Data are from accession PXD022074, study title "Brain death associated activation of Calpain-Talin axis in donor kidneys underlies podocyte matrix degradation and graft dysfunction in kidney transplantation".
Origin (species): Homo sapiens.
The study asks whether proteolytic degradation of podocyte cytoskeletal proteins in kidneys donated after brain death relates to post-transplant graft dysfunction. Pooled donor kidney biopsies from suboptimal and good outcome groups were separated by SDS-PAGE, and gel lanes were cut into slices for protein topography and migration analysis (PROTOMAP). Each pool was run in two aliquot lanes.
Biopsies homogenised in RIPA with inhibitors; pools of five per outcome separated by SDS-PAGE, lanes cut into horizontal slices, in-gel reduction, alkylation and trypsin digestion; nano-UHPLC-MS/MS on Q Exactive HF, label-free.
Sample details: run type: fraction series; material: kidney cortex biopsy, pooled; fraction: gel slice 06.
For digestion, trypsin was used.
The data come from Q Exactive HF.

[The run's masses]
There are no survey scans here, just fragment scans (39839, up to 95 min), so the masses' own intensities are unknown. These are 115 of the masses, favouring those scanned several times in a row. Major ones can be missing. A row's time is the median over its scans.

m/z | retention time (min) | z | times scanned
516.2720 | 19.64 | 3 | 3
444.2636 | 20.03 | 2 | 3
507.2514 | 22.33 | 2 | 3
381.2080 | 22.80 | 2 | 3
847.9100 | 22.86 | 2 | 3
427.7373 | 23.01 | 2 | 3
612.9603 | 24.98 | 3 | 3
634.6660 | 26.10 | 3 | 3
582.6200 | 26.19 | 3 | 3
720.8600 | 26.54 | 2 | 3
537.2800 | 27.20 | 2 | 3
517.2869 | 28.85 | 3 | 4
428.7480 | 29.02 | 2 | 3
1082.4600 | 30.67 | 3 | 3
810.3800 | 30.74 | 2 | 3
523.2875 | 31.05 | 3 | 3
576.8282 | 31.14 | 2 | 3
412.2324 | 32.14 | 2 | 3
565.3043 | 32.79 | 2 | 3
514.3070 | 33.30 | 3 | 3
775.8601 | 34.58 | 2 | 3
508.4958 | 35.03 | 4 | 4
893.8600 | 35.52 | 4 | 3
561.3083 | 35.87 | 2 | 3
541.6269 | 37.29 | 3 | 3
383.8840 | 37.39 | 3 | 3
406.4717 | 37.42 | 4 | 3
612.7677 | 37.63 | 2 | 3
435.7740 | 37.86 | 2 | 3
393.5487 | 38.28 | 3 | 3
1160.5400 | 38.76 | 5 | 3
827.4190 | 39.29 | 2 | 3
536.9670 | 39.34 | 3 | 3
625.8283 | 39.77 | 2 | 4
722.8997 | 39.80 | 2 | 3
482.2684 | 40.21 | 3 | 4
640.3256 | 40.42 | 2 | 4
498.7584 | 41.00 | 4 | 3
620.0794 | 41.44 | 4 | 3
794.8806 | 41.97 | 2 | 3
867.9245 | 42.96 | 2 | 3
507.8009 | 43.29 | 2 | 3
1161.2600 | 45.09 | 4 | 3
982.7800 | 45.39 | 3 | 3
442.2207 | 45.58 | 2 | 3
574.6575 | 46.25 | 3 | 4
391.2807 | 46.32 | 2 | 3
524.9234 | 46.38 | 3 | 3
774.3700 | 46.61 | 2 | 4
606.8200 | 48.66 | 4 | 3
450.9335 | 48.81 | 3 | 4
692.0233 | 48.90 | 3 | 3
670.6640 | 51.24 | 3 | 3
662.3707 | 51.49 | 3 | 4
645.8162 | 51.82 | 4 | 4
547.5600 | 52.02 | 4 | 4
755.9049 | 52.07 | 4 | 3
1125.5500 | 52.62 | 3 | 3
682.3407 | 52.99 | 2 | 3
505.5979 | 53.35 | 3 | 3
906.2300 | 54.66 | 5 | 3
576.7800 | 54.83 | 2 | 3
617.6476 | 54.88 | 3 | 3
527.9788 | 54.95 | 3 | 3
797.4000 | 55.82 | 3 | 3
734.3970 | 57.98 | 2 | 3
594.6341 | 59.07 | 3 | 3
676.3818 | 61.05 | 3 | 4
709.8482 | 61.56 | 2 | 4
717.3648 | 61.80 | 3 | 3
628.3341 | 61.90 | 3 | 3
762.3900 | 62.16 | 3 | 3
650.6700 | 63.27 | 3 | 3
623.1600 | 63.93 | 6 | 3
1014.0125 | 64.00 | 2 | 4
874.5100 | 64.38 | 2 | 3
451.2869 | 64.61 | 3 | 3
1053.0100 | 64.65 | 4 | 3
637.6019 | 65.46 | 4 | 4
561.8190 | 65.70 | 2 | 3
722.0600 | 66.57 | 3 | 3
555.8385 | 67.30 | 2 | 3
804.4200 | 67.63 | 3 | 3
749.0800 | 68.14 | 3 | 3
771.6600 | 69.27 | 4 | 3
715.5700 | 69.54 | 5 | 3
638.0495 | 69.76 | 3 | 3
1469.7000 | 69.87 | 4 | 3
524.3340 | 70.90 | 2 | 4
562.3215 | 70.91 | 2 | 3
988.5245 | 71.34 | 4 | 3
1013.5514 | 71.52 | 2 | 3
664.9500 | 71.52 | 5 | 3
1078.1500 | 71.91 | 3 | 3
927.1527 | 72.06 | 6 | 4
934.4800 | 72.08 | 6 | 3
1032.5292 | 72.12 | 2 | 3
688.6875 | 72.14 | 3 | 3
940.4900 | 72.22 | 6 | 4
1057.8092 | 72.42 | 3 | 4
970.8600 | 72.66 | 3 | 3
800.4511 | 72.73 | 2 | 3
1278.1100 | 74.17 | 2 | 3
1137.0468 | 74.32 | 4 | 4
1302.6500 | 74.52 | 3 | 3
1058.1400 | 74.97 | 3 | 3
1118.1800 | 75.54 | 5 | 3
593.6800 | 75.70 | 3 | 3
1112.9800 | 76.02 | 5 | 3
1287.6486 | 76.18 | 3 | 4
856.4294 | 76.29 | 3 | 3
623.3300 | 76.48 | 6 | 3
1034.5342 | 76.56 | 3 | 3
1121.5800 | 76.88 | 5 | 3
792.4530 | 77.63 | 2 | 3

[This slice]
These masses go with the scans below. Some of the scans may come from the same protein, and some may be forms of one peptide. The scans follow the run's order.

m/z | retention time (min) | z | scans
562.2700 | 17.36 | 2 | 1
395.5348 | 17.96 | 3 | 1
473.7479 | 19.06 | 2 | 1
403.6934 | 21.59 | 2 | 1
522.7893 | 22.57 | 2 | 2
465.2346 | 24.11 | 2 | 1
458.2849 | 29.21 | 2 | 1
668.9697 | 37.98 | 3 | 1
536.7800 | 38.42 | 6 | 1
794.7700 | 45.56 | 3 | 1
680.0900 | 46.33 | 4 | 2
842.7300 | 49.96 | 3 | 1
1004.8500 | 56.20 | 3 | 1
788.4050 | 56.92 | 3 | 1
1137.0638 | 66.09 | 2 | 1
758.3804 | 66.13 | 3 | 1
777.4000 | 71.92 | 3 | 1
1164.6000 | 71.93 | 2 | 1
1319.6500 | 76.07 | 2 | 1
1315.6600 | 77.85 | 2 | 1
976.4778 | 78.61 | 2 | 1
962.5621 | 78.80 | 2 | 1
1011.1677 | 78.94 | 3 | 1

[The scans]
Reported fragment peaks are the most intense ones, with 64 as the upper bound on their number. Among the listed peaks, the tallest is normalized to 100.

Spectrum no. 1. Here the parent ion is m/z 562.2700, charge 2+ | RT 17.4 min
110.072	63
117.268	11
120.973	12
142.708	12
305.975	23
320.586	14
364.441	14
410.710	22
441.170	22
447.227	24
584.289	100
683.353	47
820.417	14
Ions assigned:
y4: 447.227
y5 +H: 584.289
y6 +V: 683.353
y7 +H: 820.417
y7^2: 410.710
b4: 441.170
immonium H: 110.072
Assignment: SSEHVHSQGR (confidence 0.90)

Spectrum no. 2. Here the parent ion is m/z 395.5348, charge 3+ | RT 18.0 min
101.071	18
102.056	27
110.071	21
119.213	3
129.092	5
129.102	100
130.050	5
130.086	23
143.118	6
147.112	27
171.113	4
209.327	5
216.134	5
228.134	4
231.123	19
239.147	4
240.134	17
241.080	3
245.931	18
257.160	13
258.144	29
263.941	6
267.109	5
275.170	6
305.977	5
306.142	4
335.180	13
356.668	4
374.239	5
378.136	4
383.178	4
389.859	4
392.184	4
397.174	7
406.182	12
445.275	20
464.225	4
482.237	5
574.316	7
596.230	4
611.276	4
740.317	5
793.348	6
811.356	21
Ions assigned:
y1 +K: 147.112
y2 +Q: 275.170
y3 +V: 374.239
y4 +A: 445.275
y5 +E: 574.316
b2 +SK: 216.134
b4 +HE: 482.237
b5 +E: 611.276
b5^2: 306.142
b6 +E: 740.317
b7 +A: 811.356
b7^2: 406.182
y1-H2O: 129.102
y1-NH3: 130.086
y2-H2O: 257.160
y2-NH3: 258.144
b3-H2O: 335.180
b4-H2O: 464.225
b7-H2O: 793.348
b7-H2O^2: 397.174
precursor-NH3^3: 389.859
int. AV-CO: 143.118
int. AV: 171.113
int. VQ: 228.134
int. HE: 267.109
immonium Q: 101.071
immonium E: 102.056
immonium H: 110.071
Assignment: SKHEEEAVQK (confidence 0.99)

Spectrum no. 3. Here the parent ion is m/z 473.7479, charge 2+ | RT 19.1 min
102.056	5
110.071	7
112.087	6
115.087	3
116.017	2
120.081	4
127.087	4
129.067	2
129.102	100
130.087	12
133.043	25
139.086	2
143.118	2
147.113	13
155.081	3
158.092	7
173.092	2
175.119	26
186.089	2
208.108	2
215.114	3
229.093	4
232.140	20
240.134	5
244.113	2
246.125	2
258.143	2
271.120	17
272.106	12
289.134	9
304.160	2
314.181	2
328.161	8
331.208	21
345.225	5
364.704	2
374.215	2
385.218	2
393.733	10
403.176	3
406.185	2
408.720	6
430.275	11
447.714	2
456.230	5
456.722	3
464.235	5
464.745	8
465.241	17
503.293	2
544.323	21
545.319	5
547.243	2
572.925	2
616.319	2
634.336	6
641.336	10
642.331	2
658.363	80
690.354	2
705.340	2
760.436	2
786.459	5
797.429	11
Ions assigned:
y1 +R: 175.119
y2 +G: 232.140
y3 +V: 331.208
y4 +V: 430.275
y5 +N: 544.323
y6 +N: 658.363
y7 +K: 786.459
y7^2: 393.733
b2 +C[Carbamidomethyl]K: 289.134
b3 +N: 403.176
y1-NH3: 158.092
y2-NH3: 215.114
y3-NH3: 314.181
y6-NH3: 641.336
y7-NH3^2: 385.218
b2-H2O: 271.120
b2-NH3: 272.106
a1: 133.043
precursor-H2O^2: 464.745
int. NN: 229.093
int. NNV: 328.161
immonium R-NH3: 112.087
Assignment: C[Carbamidomethyl]KNNVVGR (confidence 0.99)

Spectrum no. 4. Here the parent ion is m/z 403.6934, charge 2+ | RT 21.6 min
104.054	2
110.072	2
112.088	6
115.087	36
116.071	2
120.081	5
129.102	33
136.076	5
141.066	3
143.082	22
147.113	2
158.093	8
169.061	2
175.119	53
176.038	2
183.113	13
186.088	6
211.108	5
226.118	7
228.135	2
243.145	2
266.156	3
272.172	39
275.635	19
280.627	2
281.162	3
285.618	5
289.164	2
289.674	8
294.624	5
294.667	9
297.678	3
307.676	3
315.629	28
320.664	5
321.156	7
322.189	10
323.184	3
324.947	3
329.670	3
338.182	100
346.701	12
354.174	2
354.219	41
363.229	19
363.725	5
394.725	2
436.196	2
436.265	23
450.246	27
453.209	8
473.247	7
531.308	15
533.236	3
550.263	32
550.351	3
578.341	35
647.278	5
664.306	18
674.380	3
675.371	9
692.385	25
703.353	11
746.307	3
Ions assigned:
y1 +R: 175.119
y2 +Y: 338.182
y3 +D: 453.209
y4 +P: 550.263
y4^2: 275.635
y5 +N: 664.306
b2 +AA: 143.082
b4 +NP: 354.174
y1-NH3: 158.093
y2-NH3: 321.156
y4-NH3: 533.236
y5-NH3: 647.278
a2: 115.087
int. AN: 186.088
immonium R-NH3: 112.088
immonium Y: 136.076
Assignment: AANPDYR (confidence 0.99)

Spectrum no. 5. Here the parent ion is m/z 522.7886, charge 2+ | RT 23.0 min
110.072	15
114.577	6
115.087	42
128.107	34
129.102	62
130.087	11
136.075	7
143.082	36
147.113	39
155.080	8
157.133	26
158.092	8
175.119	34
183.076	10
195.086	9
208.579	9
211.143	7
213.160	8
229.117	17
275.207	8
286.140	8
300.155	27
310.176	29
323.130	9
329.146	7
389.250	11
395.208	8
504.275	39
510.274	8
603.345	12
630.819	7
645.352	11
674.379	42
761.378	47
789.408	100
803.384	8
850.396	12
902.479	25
Ions assigned:
y1 +K: 147.113
y2 +K: 275.207
y3 +N: 389.250
y4 +D: 504.275
y5 +V: 603.345
y6 +A: 674.379
y7 +D: 789.408
y7^2: 395.208
b2 +AA: 143.082
y1-H2O: 129.102
y1-NH3: 130.087
a2: 115.087
int. ID: 229.117
int. DAV: 286.140
int. AID: 300.155
int. VDN: 329.146
Assignment: AAIDAVDNKK (confidence 0.99)

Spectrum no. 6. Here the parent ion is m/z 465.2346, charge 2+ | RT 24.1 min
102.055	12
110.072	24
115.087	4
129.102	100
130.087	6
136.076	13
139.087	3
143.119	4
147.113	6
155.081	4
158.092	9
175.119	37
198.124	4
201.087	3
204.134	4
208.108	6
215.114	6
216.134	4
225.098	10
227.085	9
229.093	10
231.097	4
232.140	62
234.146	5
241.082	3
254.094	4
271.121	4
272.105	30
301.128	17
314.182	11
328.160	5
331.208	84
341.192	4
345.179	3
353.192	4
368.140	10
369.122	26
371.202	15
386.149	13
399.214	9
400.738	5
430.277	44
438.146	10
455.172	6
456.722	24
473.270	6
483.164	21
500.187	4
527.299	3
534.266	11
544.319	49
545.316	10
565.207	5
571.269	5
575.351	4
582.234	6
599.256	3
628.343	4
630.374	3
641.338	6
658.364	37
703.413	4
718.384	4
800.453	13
Relative to scan 3, the neutral mass is about 17.03 Da lighter. Shared peaks include that scan's y1, y2, y3, y4, y5 and y6. Shifted by that mass: scan 3's b2 to 272.105, b3 to 386.149.
Ions assigned:
y1 +R: 175.119
y2 +G: 232.140
y3 +V: 331.208
y4 +V: 430.277
y5 +N: 544.319
y6 +N: 658.364
b2 +C[Pyro-carbamidomethyl]K: 272.105
b3 +N: 386.149
b4 +N: 500.187
b5 +V: 599.256
y1-NH3: 158.092
y2-NH3: 215.114
y3-NH3: 314.182
y6-NH3: 641.338
b2-H2O: 254.094
b3-H2O: 368.140
b3-NH3: 369.122
b4-NH3: 483.164
b5-NH3: 582.234
precursor-NH3^2: 456.722
int. NN: 229.093
int. NNV: 328.160
Assignment: C[Pyro-carbamidomethyl]KNNVVGR (confidence 0.75)

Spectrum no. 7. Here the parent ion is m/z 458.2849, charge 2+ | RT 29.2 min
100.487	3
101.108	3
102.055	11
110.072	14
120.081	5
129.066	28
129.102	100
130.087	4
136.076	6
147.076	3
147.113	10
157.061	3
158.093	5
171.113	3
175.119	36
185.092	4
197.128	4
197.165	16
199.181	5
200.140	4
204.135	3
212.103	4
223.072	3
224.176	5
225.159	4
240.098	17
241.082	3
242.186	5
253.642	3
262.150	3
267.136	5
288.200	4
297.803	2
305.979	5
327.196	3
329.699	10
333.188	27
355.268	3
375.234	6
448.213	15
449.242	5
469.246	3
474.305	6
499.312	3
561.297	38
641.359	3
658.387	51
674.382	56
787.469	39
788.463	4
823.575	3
Ions assigned:
y1 +R: 175.119
y3 +SA: 333.188
y4 +D: 448.213
y5 +L: 561.297
y6 +I: 674.382
y7 +L: 787.469
b2 +KL: 242.186
b3 +I: 355.268
y1-NH3: 158.093
b2-H2O: 224.176
b2-NH3: 225.159
b6-NH3^2: 327.196
a1: 101.108
Assignment: KLILDSAR (confidence 0.99)

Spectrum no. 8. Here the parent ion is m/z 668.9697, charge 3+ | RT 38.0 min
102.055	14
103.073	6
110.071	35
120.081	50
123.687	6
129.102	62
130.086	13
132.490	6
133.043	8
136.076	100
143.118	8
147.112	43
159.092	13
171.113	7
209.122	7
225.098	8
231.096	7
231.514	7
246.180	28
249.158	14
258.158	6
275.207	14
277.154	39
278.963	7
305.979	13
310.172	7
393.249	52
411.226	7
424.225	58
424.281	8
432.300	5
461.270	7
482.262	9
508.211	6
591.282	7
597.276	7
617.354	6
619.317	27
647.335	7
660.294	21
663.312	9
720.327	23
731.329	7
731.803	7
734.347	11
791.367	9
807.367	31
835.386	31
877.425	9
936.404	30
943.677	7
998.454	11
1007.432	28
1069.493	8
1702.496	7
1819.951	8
Ions assigned:
y1 +K: 147.112
y2 +Y: 310.172
y3 +T: 411.226
y4 +A: 482.262
y5 +H: 619.317
y6 +D: 734.347
y7 +T: 835.386
y8 +Y: 998.454
y9 +A: 1069.493
b6: 660.294
b7 +F: 807.367
b8 +E: 936.404
b9 +A: 1007.432
y1-H2O: 129.102
y1-NH3: 130.086
immonium E: 102.055
immonium H: 110.071
immonium F: 120.081
immonium Y: 136.076
Assignment: TDSREAFEAYTDHATYK (confidence 0.99)

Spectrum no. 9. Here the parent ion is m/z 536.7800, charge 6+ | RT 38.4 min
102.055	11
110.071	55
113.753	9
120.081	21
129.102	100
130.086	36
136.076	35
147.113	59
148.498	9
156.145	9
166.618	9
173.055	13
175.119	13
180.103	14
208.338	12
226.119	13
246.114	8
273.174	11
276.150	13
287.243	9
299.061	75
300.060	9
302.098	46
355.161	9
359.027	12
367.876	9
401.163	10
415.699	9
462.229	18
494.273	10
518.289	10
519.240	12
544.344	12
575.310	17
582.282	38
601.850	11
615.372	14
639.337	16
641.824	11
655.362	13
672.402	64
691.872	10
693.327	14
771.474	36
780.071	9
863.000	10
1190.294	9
Ions assigned: no assignments
Assignment: unknown

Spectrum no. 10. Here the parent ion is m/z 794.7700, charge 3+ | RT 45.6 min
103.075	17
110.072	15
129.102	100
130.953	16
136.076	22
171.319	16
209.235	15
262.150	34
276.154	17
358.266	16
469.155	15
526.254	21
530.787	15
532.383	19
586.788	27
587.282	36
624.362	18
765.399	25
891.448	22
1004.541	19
Ions assigned:
y2 +SR: 262.150
y8: 891.448
y9 +I: 1004.541
y14^2: 765.399
b6-H2O: 624.362
Assignment: KITGIEPLPGENKILVTSNDSR via the M+1 peak (confidence 0.60)

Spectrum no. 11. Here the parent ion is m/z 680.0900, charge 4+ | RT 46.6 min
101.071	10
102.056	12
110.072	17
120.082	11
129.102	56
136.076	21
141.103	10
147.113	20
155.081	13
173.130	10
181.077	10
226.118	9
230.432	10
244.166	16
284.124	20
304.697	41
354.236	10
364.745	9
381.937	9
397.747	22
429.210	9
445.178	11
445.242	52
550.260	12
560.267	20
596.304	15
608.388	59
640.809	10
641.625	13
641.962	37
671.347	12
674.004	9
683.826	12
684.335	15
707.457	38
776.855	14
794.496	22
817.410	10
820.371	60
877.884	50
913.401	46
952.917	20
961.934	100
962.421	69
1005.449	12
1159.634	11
Ions assigned:
y1 +K: 147.113
y2 +P: 244.166
y5 +GSG: 445.242
y6 +N[Deamidated]: 560.267
y12^2: 683.826
y14^2 +GE: 776.855
y15^2 +S: 820.371
y16^2 +D: 877.884
y17^2 +A: 913.401
y18^2 +P: 961.934
y18^3: 641.625
y19^2 +S: 1005.449
b5: 608.388
b5^2: 304.697
b6 +V: 707.457
b6^2: 354.236
b7 +S: 794.496
b7^2: 397.747
y1-H2O: 129.102
y18-H2O^2: 952.917
int. GP: 155.081
int. PQ: 226.118
int. PAD: 284.124
immonium Q: 101.071
immonium E: 102.056
immonium Y: 136.076
y18^3 13C: 641.962
Assignment: LRLPQVSPADSGEYVC[Carbamidomethyl]RVEN[Deamidated]GSGPK via the M+1 peak (confidence 0.90)

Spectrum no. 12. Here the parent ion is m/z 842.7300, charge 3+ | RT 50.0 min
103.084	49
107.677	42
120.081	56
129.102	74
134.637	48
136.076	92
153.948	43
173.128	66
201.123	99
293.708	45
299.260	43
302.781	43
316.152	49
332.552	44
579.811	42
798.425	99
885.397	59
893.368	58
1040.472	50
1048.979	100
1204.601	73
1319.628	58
Ions assigned: no assignments
Assignment: unknown

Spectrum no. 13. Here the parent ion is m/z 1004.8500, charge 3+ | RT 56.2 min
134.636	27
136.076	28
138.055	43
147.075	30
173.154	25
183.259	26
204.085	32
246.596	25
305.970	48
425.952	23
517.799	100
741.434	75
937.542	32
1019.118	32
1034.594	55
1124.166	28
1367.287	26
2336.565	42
Ions assigned:
y7: 741.434
y9 +PV: 937.542
y10 +P: 1034.594
y10^2: 517.799
Assignment: SGIDFGSLLKKDNEESEQPPVPGTPTLR via the M+1 peak (confidence 0.50); or SGIDFGSLLKKDN[Deamidated]EESEQPPVPGTPTLR (confidence 0.10)
Either deamidation, or the instrument picked a heavier isotope.

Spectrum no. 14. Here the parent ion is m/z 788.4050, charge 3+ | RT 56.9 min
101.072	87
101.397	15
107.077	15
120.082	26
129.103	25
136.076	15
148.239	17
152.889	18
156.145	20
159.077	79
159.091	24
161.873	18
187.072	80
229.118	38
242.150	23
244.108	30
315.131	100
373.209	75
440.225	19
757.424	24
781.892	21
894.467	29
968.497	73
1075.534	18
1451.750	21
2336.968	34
Ions assigned:
y3 +PEK: 373.209
y6 +ERV: 757.424
y12: 1451.750
y16^2: 968.497
b2 +DA: 187.072
b3 +Q: 315.131
y1-H2O: 129.103
y13-NH3^2: 781.892
a2: 159.077
int. VE: 229.118
int. QI: 242.150
int. GW: 244.108
immonium Q: 101.072
immonium W: 159.091
Assignment: DAQIGWIQTVEDLHERVPEK (confidence 0.90)

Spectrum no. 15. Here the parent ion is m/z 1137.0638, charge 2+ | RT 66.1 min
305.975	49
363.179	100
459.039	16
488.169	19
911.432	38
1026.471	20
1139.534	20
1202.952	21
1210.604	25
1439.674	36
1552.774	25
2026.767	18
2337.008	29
Ions assigned:
y3 +GMR: 363.179
y8: 911.432
y9 +D: 1026.471
y10 +I: 1139.534
y11 +A: 1210.604
y13 +TQ: 1439.674
y14 +L: 1552.774
Assignment: STGNFLTLTQAIDKFSADGMR (confidence 0.90)

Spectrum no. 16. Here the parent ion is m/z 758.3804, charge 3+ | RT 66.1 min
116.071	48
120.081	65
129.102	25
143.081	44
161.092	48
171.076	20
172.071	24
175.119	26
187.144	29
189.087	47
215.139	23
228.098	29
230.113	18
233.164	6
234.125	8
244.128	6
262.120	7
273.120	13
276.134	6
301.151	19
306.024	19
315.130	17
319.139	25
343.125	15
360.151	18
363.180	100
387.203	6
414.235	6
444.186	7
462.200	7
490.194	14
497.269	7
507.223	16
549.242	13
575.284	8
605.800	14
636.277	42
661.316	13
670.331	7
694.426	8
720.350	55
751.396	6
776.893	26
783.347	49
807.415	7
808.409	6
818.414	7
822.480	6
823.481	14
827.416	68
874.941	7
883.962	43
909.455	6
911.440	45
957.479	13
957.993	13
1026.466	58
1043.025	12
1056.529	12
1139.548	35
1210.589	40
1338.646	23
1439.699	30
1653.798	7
Same neutral mass as scan 15, at another charge and at about the same time. The peaks in common include scan 15's y3, y8, y9, y10, y11 and y13.
Ions assigned:
y1 +R: 175.119
y3 +GM: 363.180
y5 +AD: 549.242
y6 +S: 636.277
y7 +F: 783.347
y8 +K: 911.440
y9 +D: 1026.466
y10 +I: 1139.548
y11 +A: 1210.589
y11^2: 605.800
y12 +Q: 1338.646
y13 +T: 1439.699
y13^2: 720.350
y14^2 +L: 776.893
y15^2 +T: 827.416
y16^2 +L: 883.962
y19^2 +GNF: 1043.025
b2 +ST: 189.087
b4 +GN: 360.151
b5 +F: 507.223
y12-NH3^2: 661.316
y15-H2O^2: 818.414
b2-H2O: 171.076
b3-H2O: 228.098
b4-NH3: 343.125
b5-NH3: 490.194
a2: 161.092
int. GN: 172.071
int. LT-CO: 187.144
int. LT: 215.139
int. TQ: 230.113
int. NF-CO: 234.125
int. DK: 244.128
int. NF: 262.120
int. TGN: 273.120
int. TQA: 301.151
int. GNF: 319.139
int. LTQA: 414.235
immonium F: 120.081
Assignment: STGNFLTLTQAIDKFSADGMR (confidence 0.99)

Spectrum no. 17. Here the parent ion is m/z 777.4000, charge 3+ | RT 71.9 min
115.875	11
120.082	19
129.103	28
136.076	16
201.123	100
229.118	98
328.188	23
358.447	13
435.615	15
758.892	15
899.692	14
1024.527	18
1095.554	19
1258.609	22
Ions assigned:
y8: 1024.527
y9 +A: 1095.554
y10 +Y: 1258.609
b2 +DL: 229.118
b3 +V: 328.188
a2: 201.123
immonium F: 120.082
immonium Y: 136.076
Assignment: DLVLSGDLGSLYAMTQDKVFR via the M+2 peak (confidence 0.90)

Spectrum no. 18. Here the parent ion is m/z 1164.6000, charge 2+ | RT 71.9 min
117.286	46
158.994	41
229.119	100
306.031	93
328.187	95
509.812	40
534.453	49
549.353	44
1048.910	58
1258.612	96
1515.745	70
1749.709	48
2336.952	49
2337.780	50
Ions assigned:
y4: 549.353
y10: 1258.612
y13 +GSL: 1515.745
b2 +DL: 229.119
b3 +V: 328.187
Assignment: DLVLSGDLGSLYAMTQDKVFR (confidence 0.90)

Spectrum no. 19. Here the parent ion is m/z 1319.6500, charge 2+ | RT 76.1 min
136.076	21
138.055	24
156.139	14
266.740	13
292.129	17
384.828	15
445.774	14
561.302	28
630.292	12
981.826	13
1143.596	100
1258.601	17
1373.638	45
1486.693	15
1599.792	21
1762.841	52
Ions assigned:
y5: 561.302
y11: 1143.596
y13 +DD: 1373.638
y15 +LL: 1599.792
b6-H2O: 630.292
int. YQ: 292.129
immonium Y: 136.076
Assignment: AVYQDADIYLLDDPLSAVDAEVSR (confidence 0.60)

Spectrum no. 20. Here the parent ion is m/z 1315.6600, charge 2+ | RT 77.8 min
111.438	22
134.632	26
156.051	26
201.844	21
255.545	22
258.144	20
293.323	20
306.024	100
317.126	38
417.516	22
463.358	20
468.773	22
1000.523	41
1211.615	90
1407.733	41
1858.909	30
Ions assigned:
y8: 1000.523
y10 +PN: 1211.615
y12 +PV: 1407.733
y17: 1858.909
b3 +GQM: 317.126
Assignment: GQMLLEVSYGGSPVPNPGIFFTYR via the M+1 peak (confidence 0.60)

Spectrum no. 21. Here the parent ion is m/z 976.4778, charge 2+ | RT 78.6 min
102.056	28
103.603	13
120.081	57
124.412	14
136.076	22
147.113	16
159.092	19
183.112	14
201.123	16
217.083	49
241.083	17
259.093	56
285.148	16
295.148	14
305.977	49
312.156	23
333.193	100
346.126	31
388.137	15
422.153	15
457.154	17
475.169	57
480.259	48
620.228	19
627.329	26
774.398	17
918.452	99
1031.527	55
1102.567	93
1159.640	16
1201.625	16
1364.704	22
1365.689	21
Ions assigned:
y1 +K: 147.113
y2 +W: 333.193
y3 +F: 480.259
y4 +F: 627.329
y5 +F: 774.398
y7 +GS: 918.452
y8 +L: 1031.527
y9 +A: 1102.567
y11 +YV: 1364.704
b2 +IS: 201.123
b2-H2O: 183.112
b3-H2O: 312.156
int. SE: 217.083
int. EE-H2O: 241.083
int. EE: 259.093
int. SEE: 346.126
int. EEE: 388.137
int. EEY: 422.153
int. SEEE: 475.169
immonium E: 102.056
immonium F: 120.081
immonium Y: 136.076
immonium W: 159.092
Assignment: ISEEEYVALGSFFFWK (confidence 0.99)

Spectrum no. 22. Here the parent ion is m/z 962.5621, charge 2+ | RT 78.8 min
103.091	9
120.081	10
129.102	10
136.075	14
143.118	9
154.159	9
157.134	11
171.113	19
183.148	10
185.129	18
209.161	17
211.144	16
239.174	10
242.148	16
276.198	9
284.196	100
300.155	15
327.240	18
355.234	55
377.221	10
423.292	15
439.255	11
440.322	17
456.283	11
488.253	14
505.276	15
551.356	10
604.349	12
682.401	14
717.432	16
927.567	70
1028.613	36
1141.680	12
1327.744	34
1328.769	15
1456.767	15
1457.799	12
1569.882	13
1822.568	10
Ions assigned:
y3 +MVK: 377.221
y4 +Q: 505.276
y5 +V: 604.349
y6 +L: 717.432
y8 +PI: 927.567
y9 +T: 1028.613
y10 +L: 1141.680
y12 +GE: 1327.744
y14 +LE: 1569.882
b2 +GL: 171.113
b3 +L: 284.196
b4 +A: 355.234
y1-H2O: 129.102
y4-NH3: 488.253
a2: 143.118
a4: 327.240
int. LA-CO: 157.134
int. PI-CO: 183.148
int. LA: 185.129
int. PI: 211.144
int. LEG: 300.155
int. PILVQ: 551.356
Assignment: GLLALEGELTPILVQMVK (confidence 0.99)

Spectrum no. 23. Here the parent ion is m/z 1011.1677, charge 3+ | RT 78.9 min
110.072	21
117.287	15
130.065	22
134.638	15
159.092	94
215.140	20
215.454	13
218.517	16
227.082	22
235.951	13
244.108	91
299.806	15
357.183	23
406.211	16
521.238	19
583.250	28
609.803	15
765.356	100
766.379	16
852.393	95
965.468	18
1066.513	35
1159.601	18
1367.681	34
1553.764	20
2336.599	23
Ions assigned:
y3 +QMK: 406.211
y4 +D: 521.238
y6 +PF: 765.356
y7 +S: 852.393
y8 +L: 965.468
y9 +T: 1066.513
y12 +GIM: 1367.681
y14 +SV: 1553.764
b2 +WG: 244.108
b5-NH3: 583.250
int. TI: 215.140
immonium H: 110.072
immonium W: 159.092
Assignment: WGLQDIDTIIDHASVGIMTLSPFDQMK (confidence 0.90)

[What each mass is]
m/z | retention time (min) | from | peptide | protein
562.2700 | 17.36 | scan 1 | SSEHVHSQGR | EMC1
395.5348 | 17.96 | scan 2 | SKHEEEAVQK | RAB3GAP2
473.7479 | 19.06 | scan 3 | C[Carbamidomethyl]KNNVVGR | HSPG2
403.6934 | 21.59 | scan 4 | AANPDYR | PLXNB2
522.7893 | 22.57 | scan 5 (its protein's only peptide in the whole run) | AAIDAVDNKK | ANKIB1 (rests on one peptide)
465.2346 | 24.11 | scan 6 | C[Pyro-carbamidomethyl]KNNVVGR (uncertain) | HSPG2, if the peptide is right
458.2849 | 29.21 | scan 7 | KLILDSAR | TKT
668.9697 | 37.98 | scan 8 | TDSREAFEAYTDHATYK | PLXNB2
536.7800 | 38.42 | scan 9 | unassigned | -
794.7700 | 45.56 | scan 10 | KITGIEPLPGENKILVTSNDSR via the M+1 peak (uncertain) | WDR44, if the peptide is right
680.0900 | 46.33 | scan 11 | LRLPQVSPADSGEYVC[Carbamidomethyl]RVEN[Deamidated]GSGPK via the M+1 peak | HSPG2
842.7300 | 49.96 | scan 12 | unassigned | -
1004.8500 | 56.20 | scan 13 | SGIDFGSLLKKDNEESEQPPVPGTPTLR via the M+1 peak (only a guess) | ABCC4, if the peptide is right
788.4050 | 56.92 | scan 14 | DAQIGWIQTVEDLHERVPEK | RAB3GAP2
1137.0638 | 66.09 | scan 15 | STGNFLTLTQAIDKFSADGMR | LARS1
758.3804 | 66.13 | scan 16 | STGNFLTLTQAIDKFSADGMR | LARS1
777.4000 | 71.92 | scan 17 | DLVLSGDLGSLYAMTQDKVFR via the M+2 peak | PLXNB2
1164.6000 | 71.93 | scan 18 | DLVLSGDLGSLYAMTQDKVFR | PLXNB2
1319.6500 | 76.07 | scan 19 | AVYQDADIYLLDDPLSAVDAEVSR (uncertain) | ABCC4, if the peptide is right
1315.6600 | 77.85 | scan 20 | GQMLLEVSYGGSPVPNPGIFFTYR via the M+1 peak (uncertain) | PLXNB2, if the peptide is right
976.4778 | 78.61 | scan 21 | ISEEEYVALGSFFFWK | RAB3GAP2
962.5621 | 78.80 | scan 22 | GLLALEGELTPILVQMVK | PPIP5K2 (or a close relative)
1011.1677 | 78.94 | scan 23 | WGLQDIDTIIDHASVGIMTLSPFDQMK | RAB3GAP2

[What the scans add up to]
- Scans 2, 14, 21 and 23: 4 peptides of Rab3 GTPase-activating protein non-catalytic subunit (RAB3GAP2, Q9H2M9). These scans cover residues 256-282, 354-363, 427-446 and 729-744 of its 1393 residues.
- Scans 3 and 11: 2 peptides of Basement membrane-specific heparan sulfate proteoglycan core protein (HSPG2, P98160). These scans cover residues 894-901 and 2102-2126 of its 4391 residues. Scan 6 may belong here too.
- Scans 4, 8, 17 and 18: 3 peptides of Plexin-B2 (PLXNB2, O15031). These scans cover residues 191-207, 443-463 and 772-778 of its 1838 residues. Scan 20 may belong here too.